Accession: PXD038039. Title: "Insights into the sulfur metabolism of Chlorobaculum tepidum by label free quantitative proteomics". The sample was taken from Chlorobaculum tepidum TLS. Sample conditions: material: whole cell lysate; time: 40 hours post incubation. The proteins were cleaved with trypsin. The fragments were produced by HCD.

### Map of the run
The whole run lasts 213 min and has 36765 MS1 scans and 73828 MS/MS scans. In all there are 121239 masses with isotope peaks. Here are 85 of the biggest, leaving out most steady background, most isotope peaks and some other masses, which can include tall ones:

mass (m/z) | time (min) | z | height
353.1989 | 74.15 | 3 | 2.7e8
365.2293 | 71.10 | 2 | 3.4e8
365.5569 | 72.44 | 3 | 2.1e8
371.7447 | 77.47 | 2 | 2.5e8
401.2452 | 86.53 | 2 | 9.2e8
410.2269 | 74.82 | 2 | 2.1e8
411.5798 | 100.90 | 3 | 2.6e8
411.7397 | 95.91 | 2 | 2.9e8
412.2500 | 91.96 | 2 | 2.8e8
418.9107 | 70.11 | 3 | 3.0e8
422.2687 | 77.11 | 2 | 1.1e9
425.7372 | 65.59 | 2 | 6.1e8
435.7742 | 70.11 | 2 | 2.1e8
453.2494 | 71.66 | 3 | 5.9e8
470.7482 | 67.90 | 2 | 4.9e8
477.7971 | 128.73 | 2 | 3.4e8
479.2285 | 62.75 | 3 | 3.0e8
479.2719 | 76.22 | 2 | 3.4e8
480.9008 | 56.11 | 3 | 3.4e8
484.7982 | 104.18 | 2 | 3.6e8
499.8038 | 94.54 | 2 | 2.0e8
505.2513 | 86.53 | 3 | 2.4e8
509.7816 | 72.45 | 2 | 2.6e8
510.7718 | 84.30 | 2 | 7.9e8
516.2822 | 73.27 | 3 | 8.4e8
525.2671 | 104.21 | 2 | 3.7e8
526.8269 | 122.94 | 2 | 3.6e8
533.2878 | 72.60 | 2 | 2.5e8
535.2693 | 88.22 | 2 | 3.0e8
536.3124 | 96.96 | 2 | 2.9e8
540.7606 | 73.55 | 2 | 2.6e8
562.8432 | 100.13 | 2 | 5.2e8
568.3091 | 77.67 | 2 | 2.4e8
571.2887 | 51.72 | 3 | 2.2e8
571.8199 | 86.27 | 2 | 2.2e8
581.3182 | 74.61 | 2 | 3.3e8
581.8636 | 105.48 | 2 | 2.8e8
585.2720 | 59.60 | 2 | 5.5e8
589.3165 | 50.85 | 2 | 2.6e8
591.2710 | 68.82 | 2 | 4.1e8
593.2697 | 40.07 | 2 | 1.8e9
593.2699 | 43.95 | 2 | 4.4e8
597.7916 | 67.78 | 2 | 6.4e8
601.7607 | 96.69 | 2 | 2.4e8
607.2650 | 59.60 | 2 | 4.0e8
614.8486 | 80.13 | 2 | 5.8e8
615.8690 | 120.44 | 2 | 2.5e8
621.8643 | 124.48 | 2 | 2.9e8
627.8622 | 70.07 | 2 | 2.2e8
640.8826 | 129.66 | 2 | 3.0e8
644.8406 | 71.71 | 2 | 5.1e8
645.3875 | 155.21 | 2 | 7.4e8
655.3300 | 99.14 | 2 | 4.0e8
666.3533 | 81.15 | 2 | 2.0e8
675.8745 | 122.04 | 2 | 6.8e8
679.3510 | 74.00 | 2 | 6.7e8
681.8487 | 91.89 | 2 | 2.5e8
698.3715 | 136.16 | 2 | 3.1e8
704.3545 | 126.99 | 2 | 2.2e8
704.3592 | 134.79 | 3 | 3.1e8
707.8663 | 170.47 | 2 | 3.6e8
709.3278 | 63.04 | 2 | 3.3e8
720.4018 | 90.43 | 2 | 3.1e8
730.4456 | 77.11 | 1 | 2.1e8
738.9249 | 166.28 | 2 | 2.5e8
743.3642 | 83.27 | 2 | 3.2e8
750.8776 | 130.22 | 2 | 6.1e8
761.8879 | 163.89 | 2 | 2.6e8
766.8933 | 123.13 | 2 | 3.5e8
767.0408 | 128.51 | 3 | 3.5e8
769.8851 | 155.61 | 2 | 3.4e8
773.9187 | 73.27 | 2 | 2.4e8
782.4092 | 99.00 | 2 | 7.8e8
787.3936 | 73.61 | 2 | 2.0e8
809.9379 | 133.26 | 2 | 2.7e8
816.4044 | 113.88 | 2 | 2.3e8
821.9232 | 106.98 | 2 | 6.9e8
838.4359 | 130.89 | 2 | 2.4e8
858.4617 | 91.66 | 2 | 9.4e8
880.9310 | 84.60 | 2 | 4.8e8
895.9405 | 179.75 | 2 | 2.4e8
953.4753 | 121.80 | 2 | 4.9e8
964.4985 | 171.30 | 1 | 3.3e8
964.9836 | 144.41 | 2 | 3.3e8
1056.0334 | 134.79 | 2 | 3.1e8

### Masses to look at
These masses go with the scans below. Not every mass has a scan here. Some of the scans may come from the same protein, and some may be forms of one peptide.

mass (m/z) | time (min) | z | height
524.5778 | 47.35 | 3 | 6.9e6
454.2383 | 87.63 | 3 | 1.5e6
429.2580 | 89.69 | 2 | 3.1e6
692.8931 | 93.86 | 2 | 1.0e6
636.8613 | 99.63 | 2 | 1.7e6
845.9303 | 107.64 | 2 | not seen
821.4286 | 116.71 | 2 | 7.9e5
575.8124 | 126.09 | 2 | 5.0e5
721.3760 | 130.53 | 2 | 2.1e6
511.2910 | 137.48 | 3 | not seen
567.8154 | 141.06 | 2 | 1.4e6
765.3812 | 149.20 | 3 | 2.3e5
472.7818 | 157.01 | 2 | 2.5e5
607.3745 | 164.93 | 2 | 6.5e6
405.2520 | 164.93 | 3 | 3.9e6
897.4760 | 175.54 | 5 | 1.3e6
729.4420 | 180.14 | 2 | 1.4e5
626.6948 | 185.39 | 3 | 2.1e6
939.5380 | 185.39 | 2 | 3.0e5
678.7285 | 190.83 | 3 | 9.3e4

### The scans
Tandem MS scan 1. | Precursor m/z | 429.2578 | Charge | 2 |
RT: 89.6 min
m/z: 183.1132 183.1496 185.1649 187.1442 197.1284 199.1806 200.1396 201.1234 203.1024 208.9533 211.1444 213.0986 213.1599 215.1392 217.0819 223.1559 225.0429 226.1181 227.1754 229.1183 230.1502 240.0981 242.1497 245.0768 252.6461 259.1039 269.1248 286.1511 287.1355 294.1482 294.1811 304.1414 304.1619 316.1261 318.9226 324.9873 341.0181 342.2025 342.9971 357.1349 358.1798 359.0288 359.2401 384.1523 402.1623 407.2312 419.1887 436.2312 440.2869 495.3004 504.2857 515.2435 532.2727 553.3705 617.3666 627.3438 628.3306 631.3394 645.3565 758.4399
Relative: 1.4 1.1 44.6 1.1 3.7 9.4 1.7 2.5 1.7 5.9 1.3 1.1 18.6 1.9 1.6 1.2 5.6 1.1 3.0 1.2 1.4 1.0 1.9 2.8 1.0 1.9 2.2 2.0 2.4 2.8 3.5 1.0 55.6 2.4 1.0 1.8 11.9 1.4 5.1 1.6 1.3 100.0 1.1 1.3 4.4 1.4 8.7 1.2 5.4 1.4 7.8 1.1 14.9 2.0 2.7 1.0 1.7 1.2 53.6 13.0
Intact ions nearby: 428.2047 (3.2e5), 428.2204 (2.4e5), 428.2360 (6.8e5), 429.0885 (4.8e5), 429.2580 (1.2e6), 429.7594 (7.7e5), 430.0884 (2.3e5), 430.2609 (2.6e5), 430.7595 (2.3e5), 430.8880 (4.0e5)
Fragment annotation: 304.1619 = y_2 +ER; 419.1887 = y_3 +D; 532.2727 = y_4 +I; 645.3565 = y_5 +L; 758.4399 = y_6 +L; 213.1599 = b_2 +VL; 286.1511 = y_2-H2O; 287.1355 = y_2-NH3; 402.1623 = y_3-NH3; 515.2435 = y_4-NH3; 627.3438 = y_5-H2O; 628.3306 = y_5-NH3; 185.1649 = a_2; 199.1806 = internal LL-CO; 201.1234 = internal ID-CO; 217.0819 = internal DE-CO; 227.1754 = internal LL; 229.1183 = internal ID; 245.0768 = internal DE; 342.2025 = internal LID
Rank 1: VLLIDER [99%]
From: Transcription termination factor Rho (rho, Q8KFQ8)
Probably co-isolated: AAVLPLM[Oxidation]K (2+), giving 242.1497 = b_3; 294.1482 = y_2; 407.2312 = y_3; 504.2857 = y_4; 617.3666 = y_5

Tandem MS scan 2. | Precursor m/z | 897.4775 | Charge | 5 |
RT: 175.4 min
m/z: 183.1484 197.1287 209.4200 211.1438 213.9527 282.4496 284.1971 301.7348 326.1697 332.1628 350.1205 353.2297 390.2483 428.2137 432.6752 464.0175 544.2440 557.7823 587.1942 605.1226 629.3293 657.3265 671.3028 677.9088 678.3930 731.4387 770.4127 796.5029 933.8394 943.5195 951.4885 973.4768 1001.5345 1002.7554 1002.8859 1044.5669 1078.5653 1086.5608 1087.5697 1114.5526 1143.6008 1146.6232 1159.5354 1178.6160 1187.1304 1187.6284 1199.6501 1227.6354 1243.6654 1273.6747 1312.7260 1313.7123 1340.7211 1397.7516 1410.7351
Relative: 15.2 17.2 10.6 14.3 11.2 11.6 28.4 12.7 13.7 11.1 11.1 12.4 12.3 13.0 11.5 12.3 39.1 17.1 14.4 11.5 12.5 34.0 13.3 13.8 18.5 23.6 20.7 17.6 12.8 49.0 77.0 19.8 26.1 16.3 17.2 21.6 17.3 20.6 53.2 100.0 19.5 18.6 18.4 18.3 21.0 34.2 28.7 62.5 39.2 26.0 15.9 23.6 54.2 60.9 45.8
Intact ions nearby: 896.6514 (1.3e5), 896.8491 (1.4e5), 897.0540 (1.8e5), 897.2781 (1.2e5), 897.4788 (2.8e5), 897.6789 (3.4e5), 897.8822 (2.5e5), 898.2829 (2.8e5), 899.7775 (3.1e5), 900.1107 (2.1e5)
Fragment annotation: none
Rank 1: not identified

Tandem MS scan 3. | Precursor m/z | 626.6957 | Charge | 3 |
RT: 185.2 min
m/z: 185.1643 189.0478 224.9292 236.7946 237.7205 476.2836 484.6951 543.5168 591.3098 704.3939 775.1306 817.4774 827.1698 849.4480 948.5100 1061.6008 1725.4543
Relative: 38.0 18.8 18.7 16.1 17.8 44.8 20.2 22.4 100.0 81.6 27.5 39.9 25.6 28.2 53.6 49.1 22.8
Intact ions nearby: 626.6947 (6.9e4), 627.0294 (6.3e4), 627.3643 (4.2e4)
Fragment annotation: 476.2836 = y_4; 591.3098 = y_5 +D; 704.3939 = y_6 +L; 817.4774 = y_7 +L; 849.4480 = b_8; 948.5100 = b_9 +V; 1061.6008 = b_10 +I; 185.1643 = a_2
Rank 1: LVEVGHDVVILLDSITR [90%]
From: Transcription termination factor Rho (rho, Q8KFQ8)

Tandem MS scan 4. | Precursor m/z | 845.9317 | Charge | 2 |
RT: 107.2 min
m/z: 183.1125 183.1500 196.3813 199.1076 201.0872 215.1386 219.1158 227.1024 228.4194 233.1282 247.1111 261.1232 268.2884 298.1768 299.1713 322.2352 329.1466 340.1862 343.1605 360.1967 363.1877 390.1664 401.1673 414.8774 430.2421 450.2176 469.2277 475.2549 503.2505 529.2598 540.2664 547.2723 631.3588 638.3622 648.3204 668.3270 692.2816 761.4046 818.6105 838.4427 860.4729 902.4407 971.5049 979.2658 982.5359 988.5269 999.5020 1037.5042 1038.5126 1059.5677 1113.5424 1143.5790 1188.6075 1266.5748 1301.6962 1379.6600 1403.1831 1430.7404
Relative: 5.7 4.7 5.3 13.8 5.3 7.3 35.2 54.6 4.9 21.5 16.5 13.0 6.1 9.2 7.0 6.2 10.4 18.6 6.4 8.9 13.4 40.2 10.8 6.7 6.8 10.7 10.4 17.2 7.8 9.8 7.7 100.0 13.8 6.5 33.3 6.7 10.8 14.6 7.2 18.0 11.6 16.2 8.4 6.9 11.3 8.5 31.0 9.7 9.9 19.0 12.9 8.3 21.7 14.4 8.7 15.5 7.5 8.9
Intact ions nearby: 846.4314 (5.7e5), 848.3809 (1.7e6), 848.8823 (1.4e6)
Fragment annotation: 363.1877 = y_3 +SEK; 450.2176 = y_4 +S; 547.2723 = y_5 +P; 648.3204 = y_6 +T; 761.4046 = y_7 +L; 860.4729 = y_8 +V; 988.5269 = y_9 +Q; 1059.5677 = y_10 +A; 1188.6075 = y_11 +E; 1301.6962 = y_12 +I; 1430.7404 = y_13 +E; 261.1232 = b_2 +YP; 390.1664 = b_3 +E; 503.2505 = b_4 +I; 529.2598 = y_5-H2O; 971.5049 = y_9-NH3; 233.1282 = a_2; 475.2549 = a_4; 199.1076 = internal TP; 201.0872 = internal EA; 215.1386 = internal LT; 227.1024 = internal PE; 299.1713 = internal AQV; 329.1466 = internal EAQ; 340.1862 = internal PEI; 401.1673 = internal PSSE; 469.2277 = internal PEIE; 540.2664 = internal PEIEA; 668.3270 = internal PEIEAQ
Rank 1: YPEIEAQVLTPSSEK [99%]
From: FAD-binding PCMH-type domain-containing protein (CT0170, Q8KG00)

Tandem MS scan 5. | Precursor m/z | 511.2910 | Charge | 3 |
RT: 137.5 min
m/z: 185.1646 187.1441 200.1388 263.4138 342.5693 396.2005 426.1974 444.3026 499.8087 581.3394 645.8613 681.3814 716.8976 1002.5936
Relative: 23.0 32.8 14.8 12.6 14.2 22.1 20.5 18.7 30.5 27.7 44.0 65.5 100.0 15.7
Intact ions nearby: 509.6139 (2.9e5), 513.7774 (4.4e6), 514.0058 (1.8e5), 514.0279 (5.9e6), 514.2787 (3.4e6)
Fragment annotation: 444.3026 = y_3 +LRR; 499.8087 = y_9++; 581.3394 = y_10++ +Y; 645.8613 = y_11++ +E; 681.3814 = y_12++ +A; 716.8976 = y_13++ +A
Rank 1: VAAEYAALLGELRR [90%]
From: DNA helicase, putative (CT1622, Q8KC08)

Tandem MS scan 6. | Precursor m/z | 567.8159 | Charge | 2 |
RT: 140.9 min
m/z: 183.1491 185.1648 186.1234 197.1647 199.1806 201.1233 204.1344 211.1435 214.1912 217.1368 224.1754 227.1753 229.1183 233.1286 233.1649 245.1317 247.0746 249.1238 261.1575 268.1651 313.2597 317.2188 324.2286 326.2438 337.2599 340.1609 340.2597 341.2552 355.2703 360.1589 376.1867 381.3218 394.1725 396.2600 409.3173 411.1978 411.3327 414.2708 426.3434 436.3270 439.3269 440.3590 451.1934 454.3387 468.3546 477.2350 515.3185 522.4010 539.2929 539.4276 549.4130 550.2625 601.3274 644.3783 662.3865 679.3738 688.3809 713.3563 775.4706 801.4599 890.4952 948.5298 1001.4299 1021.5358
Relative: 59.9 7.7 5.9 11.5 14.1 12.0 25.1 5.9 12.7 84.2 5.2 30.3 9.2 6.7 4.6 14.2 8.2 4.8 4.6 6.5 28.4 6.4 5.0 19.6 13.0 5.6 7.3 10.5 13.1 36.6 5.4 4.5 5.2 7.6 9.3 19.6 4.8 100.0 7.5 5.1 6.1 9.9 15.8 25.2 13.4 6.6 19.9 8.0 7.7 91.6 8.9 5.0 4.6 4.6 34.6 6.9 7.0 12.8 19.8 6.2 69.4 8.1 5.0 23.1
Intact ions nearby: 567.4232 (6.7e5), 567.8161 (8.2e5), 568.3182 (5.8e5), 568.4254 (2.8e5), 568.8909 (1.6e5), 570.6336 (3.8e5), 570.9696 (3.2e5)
Fragment annotation: 204.1344 = y_2 +GK; 317.2188 = y_3 +I; 414.2708 = y_4 +P; 515.3185 = y_5 +T; 662.3865 = y_6 +F; 775.4706 = y_7 +I; 890.4952 = y_8 +D; 1021.5358 = y_9 +M; 245.1317 = b_2 +IM; 360.1589 = b_3 +D; 186.1234 = y_2-H2O; 396.2600 = y_4-H2O; 644.3783 = y_6-H2O; 217.1368 = a_2; 183.1491 = internal PI-CO; 201.1233 = internal DI-CO; 211.1435 = internal PI; 229.1183 = internal DI; 233.1649 = internal IF-CO; 247.0746 = internal MD; 249.1238 = internal FT; 261.1575 = internal IF; 268.1651 = internal PIG; 376.1867 = internal DIF; 477.2350 = internal DIFT
Rank 1: IMDIFTPIGK [99%]
From: Transcription termination factor Rho (rho, Q8KFQ8)

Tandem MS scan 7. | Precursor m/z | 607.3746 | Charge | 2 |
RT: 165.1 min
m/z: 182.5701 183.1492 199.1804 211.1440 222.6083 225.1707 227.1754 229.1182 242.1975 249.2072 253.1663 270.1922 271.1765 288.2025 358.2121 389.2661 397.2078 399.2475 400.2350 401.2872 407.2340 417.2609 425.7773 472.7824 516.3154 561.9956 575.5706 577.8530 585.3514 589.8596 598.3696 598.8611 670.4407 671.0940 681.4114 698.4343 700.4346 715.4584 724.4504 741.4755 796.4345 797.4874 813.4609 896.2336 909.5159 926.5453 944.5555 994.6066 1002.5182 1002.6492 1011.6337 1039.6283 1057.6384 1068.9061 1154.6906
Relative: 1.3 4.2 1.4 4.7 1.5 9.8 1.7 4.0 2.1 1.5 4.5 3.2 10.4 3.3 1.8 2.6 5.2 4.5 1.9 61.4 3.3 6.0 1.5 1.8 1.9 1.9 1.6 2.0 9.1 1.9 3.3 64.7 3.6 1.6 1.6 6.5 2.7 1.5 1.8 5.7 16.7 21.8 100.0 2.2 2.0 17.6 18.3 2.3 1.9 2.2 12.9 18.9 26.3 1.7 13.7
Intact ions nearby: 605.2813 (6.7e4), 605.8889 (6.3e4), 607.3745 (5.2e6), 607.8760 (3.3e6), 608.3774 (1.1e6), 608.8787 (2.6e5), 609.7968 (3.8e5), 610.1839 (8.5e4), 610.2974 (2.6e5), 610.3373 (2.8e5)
Fragment annotation: 288.2025 = y_2 +LR; 401.2872 = y_3 +I; 516.3154 = y_4 +D; 700.4346 = y_6 +AI; 797.4874 = y_7 +P; 399.2475 = y_7++; 944.5555 = y_8 +F; 472.7824 = y_8++; 1057.6384 = y_9 +I; 270.1922 = b_2 +RI; 417.2609 = b_3 +F; 585.3514 = b_5 +PA; 698.4343 = b_6 +I; 813.4609 = b_7 +D; 407.2340 = b_7++; 926.5453 = b_8 +I; 1039.6283 = b_9 +L; 271.1765 = y_2-NH3; 253.1663 = b_2-NH3; 400.2350 = b_3-NH3; 681.4114 = b_6-NH3; 796.4345 = b_7-NH3; 909.5159 = b_8-NH3; 242.1975 = a_2; 389.2661 = a_3; 670.4407 = a_6; 1011.6337 = a_9; 598.3696 = prec-H2O++; 598.8611 = prec-NH3++; 199.1804 = internal IL-CO; 227.1754 = internal IL; 229.1182 = internal ID; 358.2121 = internal IFP; 397.2078 = internal PAID
Rank 1: RIFPAIDILR [99%]
From: Transcription termination factor Rho (rho, Q8KFQ8)

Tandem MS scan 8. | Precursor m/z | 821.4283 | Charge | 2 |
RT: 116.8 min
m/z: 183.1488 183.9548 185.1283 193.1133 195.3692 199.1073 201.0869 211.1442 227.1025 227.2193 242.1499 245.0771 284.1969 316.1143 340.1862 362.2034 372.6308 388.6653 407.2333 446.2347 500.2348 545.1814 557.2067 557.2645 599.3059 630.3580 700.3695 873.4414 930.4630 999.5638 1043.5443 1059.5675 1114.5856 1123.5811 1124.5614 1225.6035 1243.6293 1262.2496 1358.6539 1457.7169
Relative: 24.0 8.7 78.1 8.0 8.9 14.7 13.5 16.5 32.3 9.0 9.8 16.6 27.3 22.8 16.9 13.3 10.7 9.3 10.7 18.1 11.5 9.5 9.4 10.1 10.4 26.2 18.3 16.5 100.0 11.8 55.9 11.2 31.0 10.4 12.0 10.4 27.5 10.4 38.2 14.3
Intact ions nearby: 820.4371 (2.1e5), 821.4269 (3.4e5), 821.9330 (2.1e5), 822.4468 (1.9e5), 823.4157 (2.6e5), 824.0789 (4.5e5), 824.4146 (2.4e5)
Fragment annotation: 446.2347 = y_4; 630.3580 = y_6 +AL; 873.4414 = y_8 +NE; 930.4630 = y_9 +G; 1043.5443 = y_10 +L; 1114.5856 = y_11 +A; 1243.6293 = y_12 +E; 1358.6539 = y_13 +D; 1457.7169 = y_14 +V; 185.1283 = b_2 +AL; 284.1969 = b_3 +V; 599.3059 = b_6 +DEA; 201.0869 = internal EA; 242.1499 = internal ALG; 245.0771 = internal DE; 316.1143 = internal DEA
Rank 1: ALVDEALGNEALAAER [99%]
From: DNA helicase, putative (CT1622, Q8KC08)

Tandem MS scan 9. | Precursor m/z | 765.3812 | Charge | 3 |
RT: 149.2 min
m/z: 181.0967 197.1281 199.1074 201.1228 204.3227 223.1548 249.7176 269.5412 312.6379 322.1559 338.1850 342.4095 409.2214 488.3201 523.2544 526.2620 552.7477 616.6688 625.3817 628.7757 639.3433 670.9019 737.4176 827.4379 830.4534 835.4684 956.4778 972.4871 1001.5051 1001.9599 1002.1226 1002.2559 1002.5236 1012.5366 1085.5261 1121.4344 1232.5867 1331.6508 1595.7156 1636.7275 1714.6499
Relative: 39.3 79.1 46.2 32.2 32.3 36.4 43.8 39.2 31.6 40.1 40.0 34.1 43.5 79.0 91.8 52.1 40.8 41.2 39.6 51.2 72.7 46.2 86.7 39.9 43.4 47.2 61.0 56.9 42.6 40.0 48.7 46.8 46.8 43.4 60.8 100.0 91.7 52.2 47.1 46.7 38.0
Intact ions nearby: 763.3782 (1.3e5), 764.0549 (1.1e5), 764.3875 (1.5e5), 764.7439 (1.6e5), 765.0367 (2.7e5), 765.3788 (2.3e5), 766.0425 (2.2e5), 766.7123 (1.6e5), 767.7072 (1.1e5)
Fragment annotation: none
Rank 1: unidentified

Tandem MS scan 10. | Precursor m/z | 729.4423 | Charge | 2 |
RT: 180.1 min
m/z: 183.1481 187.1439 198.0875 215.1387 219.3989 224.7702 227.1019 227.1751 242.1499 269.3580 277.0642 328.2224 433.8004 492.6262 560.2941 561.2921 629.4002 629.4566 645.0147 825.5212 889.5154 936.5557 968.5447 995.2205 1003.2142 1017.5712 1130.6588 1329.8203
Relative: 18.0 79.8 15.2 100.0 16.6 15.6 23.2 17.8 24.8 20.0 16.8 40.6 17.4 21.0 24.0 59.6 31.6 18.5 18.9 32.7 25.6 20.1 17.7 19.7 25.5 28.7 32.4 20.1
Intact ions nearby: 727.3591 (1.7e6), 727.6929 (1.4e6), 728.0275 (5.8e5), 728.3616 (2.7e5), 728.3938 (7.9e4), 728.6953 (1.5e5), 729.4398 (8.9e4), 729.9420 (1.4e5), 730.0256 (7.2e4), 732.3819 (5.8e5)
Fragment annotation: 629.4002 = y_6; 889.5154 = y_8 +M[Oxidation]I; 1017.5712 = y_9 +Q; 1130.6588 = y_10 +L; 215.1387 = b_2 +TI; 328.2224 = b_3 +L; 825.5212 = y_8-CH4SO; 187.1439 = a_2; 227.1751 = internal IL; 242.1499 = internal LQ
Rank 1: TILLQM[Oxidation]IANAIIK [90%]
From: Transcription termination factor Rho (rho, Q8KFQ8)

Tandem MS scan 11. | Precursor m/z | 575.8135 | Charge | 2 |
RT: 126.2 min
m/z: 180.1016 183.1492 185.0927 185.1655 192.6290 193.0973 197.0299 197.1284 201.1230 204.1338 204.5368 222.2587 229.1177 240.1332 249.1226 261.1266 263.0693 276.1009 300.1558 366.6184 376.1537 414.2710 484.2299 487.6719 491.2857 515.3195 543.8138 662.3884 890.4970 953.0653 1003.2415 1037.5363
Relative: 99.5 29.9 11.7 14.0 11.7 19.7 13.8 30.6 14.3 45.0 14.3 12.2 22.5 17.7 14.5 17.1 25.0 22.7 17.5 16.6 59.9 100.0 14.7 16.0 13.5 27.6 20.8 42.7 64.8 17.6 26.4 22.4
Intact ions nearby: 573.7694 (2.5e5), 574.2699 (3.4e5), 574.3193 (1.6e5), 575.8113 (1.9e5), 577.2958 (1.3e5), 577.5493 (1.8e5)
Against scan 6, this peptide measures about 16.00 Da heavier. Shared peaks include scan 6's y_2, y_4, y_5, y_6 and y_8. Shifted by that mass: scan 6's b_2 to 261.1266, b_3 to 376.1537, y_9 to 1037.5363.
Fragment annotation: 204.1338 = y_2 +GK; 414.2710 = y_4 +PI; 515.3195 = y_5 +T; 662.3884 = y_6 +F; 890.4970 = y_8 +DI; 1037.5363 = y_9 +M[Oxidation]; 261.1266 = b_2 +IM[Oxidation]; 376.1537 = b_3 +D; 197.1284 = b_2-CH4SO; 543.8138 = prec-CH4SO++; 201.1230 = internal DI-CO; 229.1177 = internal DI; 249.1226 = internal FT; 263.0693 = internal M[Oxidation]D
Rank 1: IM[Oxidation]DIFTPIGK [99%]
From: Transcription termination factor Rho (rho, Q8KFQ8)

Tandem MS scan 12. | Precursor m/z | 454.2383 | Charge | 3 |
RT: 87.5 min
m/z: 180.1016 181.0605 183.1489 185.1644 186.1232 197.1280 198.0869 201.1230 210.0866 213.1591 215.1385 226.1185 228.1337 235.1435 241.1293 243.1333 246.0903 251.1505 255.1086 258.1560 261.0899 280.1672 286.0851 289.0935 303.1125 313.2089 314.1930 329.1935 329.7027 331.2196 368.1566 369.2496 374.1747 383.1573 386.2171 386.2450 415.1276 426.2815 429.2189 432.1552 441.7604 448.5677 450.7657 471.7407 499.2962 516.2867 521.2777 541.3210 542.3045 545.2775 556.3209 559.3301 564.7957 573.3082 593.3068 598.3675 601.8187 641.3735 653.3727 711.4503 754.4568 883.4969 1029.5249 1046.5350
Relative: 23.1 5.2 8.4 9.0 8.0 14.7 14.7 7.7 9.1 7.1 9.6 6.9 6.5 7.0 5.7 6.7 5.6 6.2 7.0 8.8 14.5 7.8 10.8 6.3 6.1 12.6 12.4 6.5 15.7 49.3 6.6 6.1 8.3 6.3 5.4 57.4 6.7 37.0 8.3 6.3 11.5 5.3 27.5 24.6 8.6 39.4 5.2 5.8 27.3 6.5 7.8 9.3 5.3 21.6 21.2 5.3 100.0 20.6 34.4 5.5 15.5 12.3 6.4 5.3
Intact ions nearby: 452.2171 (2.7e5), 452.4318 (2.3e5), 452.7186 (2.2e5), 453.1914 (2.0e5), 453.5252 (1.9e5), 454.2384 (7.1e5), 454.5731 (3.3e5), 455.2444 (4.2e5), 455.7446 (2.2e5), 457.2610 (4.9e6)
Fragment annotation: 331.2196 = y_2 +RR; 559.3301 = y_4 +LD; 280.1672 = y_4++; 329.7027 = y_5++ +V; 386.2450 = y_6++ +L; 450.7657 = y_7++ +E; 516.2867 = y_8++ +M; 573.3082 = y_9++ +N; 601.8187 = y_10++ +G; 313.2089 = y_2-H2O; 314.1930 = y_2-NH3; 429.2189 = y_3-NH3; 541.3210 = y_4-H2O; 542.3045 = y_4-NH3; 641.3735 = y_5-NH3; 754.4568 = y_6-NH3; 883.4969 = y_7-NH3; 441.7604 = y_7-H2O++; 564.7957 = y_9-NH3++; 593.3068 = y_10-NH3++; 198.0869 = b_3-H2O; 185.1644 = internal LV-CO; 213.1591 = internal LV; 215.1385 = internal EL-CO; 243.1333 = internal EL; 246.0903 = internal NM; 261.0899 = internal ME; 303.1125 = internal GNM; 374.1747 = internal MEL; 432.1552 = internal GNME
Rank 1: GTGNMELVLDRR [99%]
From: Transcription termination factor Rho (rho, Q8KFQ8)

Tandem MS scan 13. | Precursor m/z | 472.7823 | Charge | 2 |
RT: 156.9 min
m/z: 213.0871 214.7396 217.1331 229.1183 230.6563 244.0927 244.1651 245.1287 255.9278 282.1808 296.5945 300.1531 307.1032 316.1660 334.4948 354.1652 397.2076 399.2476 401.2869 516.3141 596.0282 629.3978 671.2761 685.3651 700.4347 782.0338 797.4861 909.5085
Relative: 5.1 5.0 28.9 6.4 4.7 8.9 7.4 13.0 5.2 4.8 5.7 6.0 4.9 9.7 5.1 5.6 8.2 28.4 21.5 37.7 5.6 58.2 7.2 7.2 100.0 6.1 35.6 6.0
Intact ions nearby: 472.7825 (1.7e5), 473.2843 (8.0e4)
Relative to scan 7, the neutral mass is about 269.18 Da lighter. The peaks in common include that scan's y_3, y_4, y_6, y_7 and y_7++. Moved by the same mass: that scan's b_5 to 316.1660 (b_3 here).
Fragment annotation: 401.2869 = y_3 +ILR; 516.3141 = y_4 +D; 629.3978 = y_5 +I; 700.4347 = y_6 +A; 797.4861 = y_7 +P; 399.2476 = y_7++; 245.1287 = b_2 +FP; 316.1660 = b_3 +A; 217.1331 = a_2; 229.1183 = internal ID; 282.1808 = internal PAI; 300.1531 = internal AID; 397.2076 = internal PAID
Rank 1: FPAIDILR [99%]
From: Transcription termination factor Rho (rho, Q8KFQ8)

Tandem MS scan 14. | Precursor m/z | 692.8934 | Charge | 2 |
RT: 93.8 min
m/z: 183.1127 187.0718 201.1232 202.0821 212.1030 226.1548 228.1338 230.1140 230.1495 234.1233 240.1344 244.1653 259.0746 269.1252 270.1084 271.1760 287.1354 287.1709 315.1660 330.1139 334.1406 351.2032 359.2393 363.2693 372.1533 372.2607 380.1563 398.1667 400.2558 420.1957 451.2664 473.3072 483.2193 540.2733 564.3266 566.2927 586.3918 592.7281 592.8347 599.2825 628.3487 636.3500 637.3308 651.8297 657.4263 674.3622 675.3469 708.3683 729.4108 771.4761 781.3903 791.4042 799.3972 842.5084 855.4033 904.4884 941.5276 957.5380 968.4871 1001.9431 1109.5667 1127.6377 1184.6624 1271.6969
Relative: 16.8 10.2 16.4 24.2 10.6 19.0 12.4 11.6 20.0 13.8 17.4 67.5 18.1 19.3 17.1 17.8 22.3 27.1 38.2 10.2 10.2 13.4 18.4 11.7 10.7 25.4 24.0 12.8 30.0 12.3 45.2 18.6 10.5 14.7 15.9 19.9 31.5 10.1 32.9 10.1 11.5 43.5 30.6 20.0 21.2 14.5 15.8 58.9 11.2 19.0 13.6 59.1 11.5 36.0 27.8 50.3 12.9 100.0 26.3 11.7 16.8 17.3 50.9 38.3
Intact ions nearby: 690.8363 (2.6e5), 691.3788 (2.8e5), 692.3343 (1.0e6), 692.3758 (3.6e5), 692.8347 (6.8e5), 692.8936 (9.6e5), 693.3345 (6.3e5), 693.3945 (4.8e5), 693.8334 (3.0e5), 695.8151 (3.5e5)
Fragment annotation: 244.1653 = y_2 +PK; 372.2607 = y_3 +K; 473.3072 = y_4 +T; 586.3918 = y_5 +L; 657.4263 = y_6 +A; 771.4761 = y_7 +N; 842.5084 = y_8 +A; 957.5380 = y_9 +D; 1127.6377 = y_11 +GI; 564.3266 = y_11++; 1184.6624 = y_12 +G; 592.8347 = y_12++; 1271.6969 = y_13 +S; 636.3500 = y_13++; 201.1232 = b_2 +LS; 315.1660 = b_4 +GG; 799.3972 = b_9; 226.1548 = y_2-H2O; 183.1127 = b_2-H2O; 240.1344 = b_3-H2O; 781.3903 = b_9-H2O; 230.1495 = a_3; 287.1709 = a_4; 187.0718 = internal DA; 202.0821 = internal SGG; 228.1338 = internal GGI; 372.1533 = internal DANA
Rank 1: LSGGIDANALTKPK [99%]
From: Transcription termination factor Rho (rho, Q8KFQ8)

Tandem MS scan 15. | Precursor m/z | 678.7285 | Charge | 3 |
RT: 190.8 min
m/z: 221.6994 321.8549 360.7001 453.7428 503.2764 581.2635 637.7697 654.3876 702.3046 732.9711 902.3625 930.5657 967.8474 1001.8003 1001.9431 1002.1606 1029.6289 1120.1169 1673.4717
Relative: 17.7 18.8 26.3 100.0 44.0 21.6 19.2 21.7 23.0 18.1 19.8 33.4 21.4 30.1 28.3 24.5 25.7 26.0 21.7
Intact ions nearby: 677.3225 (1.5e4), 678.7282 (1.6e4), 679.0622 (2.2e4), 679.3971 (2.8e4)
Fragment annotation: 930.5657 = y_8; 1029.6289 = y_9 +V; 654.3876 = b_6; 453.7428 = b_8++ +HD; 503.2764 = b_9++ +V
Rank 1: RLVEVGHDVVILLDSITR [60%]
From: Transcription termination factor Rho (rho, Q8KFQ8), if the peptide is right

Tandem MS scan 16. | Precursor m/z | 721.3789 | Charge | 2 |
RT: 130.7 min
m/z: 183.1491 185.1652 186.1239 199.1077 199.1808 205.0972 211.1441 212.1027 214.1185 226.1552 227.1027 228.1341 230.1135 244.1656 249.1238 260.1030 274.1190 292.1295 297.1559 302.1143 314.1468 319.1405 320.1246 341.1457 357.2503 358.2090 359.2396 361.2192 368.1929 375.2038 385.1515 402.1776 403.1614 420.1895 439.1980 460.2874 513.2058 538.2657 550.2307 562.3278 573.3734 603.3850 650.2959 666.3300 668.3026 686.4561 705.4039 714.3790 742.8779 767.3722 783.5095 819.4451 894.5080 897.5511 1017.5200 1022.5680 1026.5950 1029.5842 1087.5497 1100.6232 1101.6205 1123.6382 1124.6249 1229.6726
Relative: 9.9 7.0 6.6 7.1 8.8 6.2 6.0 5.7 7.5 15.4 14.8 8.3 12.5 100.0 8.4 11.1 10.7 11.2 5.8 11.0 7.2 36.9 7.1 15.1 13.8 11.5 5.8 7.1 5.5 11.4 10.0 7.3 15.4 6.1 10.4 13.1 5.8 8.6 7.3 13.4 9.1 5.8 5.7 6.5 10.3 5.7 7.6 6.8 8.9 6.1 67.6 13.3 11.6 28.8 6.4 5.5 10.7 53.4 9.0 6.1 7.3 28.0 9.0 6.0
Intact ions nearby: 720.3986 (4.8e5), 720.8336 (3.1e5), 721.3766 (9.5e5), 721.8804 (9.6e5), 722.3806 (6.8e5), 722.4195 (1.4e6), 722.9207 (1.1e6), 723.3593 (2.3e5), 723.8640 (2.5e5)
Fragment annotation: 244.1656 = y_2 +PK; 357.2503 = y_3 +I; 603.3850 = y_5 +FV; 894.5080 = y_7 +YQ; 1022.5680 = y_8 +Q; 319.1405 = b_3 +NGF; 420.1895 = b_4 +T; 226.1552 = y_2-H2O; 302.1143 = b_3-NH3; 402.1776 = b_4-H2O; 403.1614 = b_4-NH3; 375.2038 = internal QFV; 439.1980 = internal YQF; 538.2657 = internal YQFV
Rank 1: NGFTQYQFVIPK [99%]
From: FAD-binding PCMH-type domain-containing protein (CT0170, Q8KG00)

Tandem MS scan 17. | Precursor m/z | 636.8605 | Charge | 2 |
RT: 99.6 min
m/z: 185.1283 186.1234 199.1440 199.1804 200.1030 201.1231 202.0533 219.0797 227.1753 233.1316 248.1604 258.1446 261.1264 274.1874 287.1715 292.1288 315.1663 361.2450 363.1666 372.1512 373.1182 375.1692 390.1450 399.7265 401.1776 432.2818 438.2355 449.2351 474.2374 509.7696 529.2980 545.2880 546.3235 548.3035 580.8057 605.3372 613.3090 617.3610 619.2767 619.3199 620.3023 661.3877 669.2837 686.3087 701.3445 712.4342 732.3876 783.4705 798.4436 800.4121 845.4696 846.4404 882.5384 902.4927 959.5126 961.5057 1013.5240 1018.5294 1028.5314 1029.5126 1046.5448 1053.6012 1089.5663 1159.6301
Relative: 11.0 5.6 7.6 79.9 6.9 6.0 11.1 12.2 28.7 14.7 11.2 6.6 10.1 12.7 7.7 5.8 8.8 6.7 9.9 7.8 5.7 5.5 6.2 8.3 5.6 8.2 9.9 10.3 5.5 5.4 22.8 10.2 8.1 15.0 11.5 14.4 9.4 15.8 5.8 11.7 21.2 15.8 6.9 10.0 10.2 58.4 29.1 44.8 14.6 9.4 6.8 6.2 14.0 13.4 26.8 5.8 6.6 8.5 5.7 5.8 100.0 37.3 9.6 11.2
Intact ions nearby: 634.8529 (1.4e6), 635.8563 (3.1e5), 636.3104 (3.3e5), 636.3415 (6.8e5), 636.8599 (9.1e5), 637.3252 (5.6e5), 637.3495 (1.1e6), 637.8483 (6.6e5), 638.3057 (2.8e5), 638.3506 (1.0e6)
Fragment annotation: 248.1604 = y_2 +TK; 361.2450 = y_3 +L; 432.2818 = y_4 +A; 546.3235 = y_5 +N; 617.3610 = y_6 +A; 732.3876 = y_7 +D; 845.4696 = y_8 +I; 902.4927 = y_9 +G; 959.5126 = y_10 +G; 1046.5448 = y_11 +S; 1159.6301 = y_12 +L; 227.1753 = b_2 +IL; 529.2980 = y_5-NH3; 1028.5314 = y_11-H2O; 1029.5126 = y_11-NH3; 199.1804 = a_2; 185.1283 = internal AL; 201.1231 = internal LS; 258.1446 = internal LSG; 315.1663 = internal LSGG; 372.1512 = internal DANA
Rank 1: ILSGGIDANALTK [99%]
From: Transcription termination factor Rho (rho, Q8KFQ8)

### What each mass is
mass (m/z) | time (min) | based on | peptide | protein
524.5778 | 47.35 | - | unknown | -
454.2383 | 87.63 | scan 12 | GTGNMELVLDRR | rho
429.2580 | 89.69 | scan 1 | VLLIDER | rho
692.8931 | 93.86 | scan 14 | LSGGIDANALTKPK | rho
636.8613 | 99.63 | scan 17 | ILSGGIDANALTK | rho
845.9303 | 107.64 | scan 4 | YPEIEAQVLTPSSEK | FAD-binding PCMH-type domain-containing protein (Q8KG00)
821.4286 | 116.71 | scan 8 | ALVDEALGNEALAAER | DNA helicase, putative (Q8KC08)
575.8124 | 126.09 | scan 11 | IM[Oxidation]DIFTPIGK | rho
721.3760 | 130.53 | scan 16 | NGFTQYQFVIPK | FAD-binding PCMH-type domain-containing protein (Q8KG00)
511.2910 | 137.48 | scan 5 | VAAEYAALLGELRR | DNA helicase, putative (Q8KC08)
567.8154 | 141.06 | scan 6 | IMDIFTPIGK | rho
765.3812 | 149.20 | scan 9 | unknown | -
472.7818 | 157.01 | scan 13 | FPAIDILR | rho
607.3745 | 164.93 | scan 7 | RIFPAIDILR | rho
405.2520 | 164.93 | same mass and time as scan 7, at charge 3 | RIFPAIDILR | rho
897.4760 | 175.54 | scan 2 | unknown | -
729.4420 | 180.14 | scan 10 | TILLQM[Oxidation]IANAIIK | rho
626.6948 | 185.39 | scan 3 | LVEVGHDVVILLDSITR | rho
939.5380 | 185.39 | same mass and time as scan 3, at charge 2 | LVEVGHDVVILLDSITR | rho
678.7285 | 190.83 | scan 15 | RLVEVGHDVVILLDSITR (uncertain) | rho, if the peptide is right

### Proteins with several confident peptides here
- Scans 1, 3, 6, 7, 10, 11, 12, 13, 14 and 17: 9 peptides of Transcription termination factor Rho (rho, Q8KFQ8). These scans cover residues 172-181, 196-208, 217-223, 264-280, 295-309, 348-359 and 364-373 of its 429 residues. Scan 15 may belong here too.
- Scans 4 and 16: 2 peptides of FAD-binding PCMH-type domain-containing protein (CT0170, Q8KG00). These scans cover residues 9-23 and 303-314 of its 435 residues.
- Scans 5 and 8: 2 peptides of DNA helicase, putative (CT1622, Q8KC08). These scans cover residues 894-923 of its 1510 residues.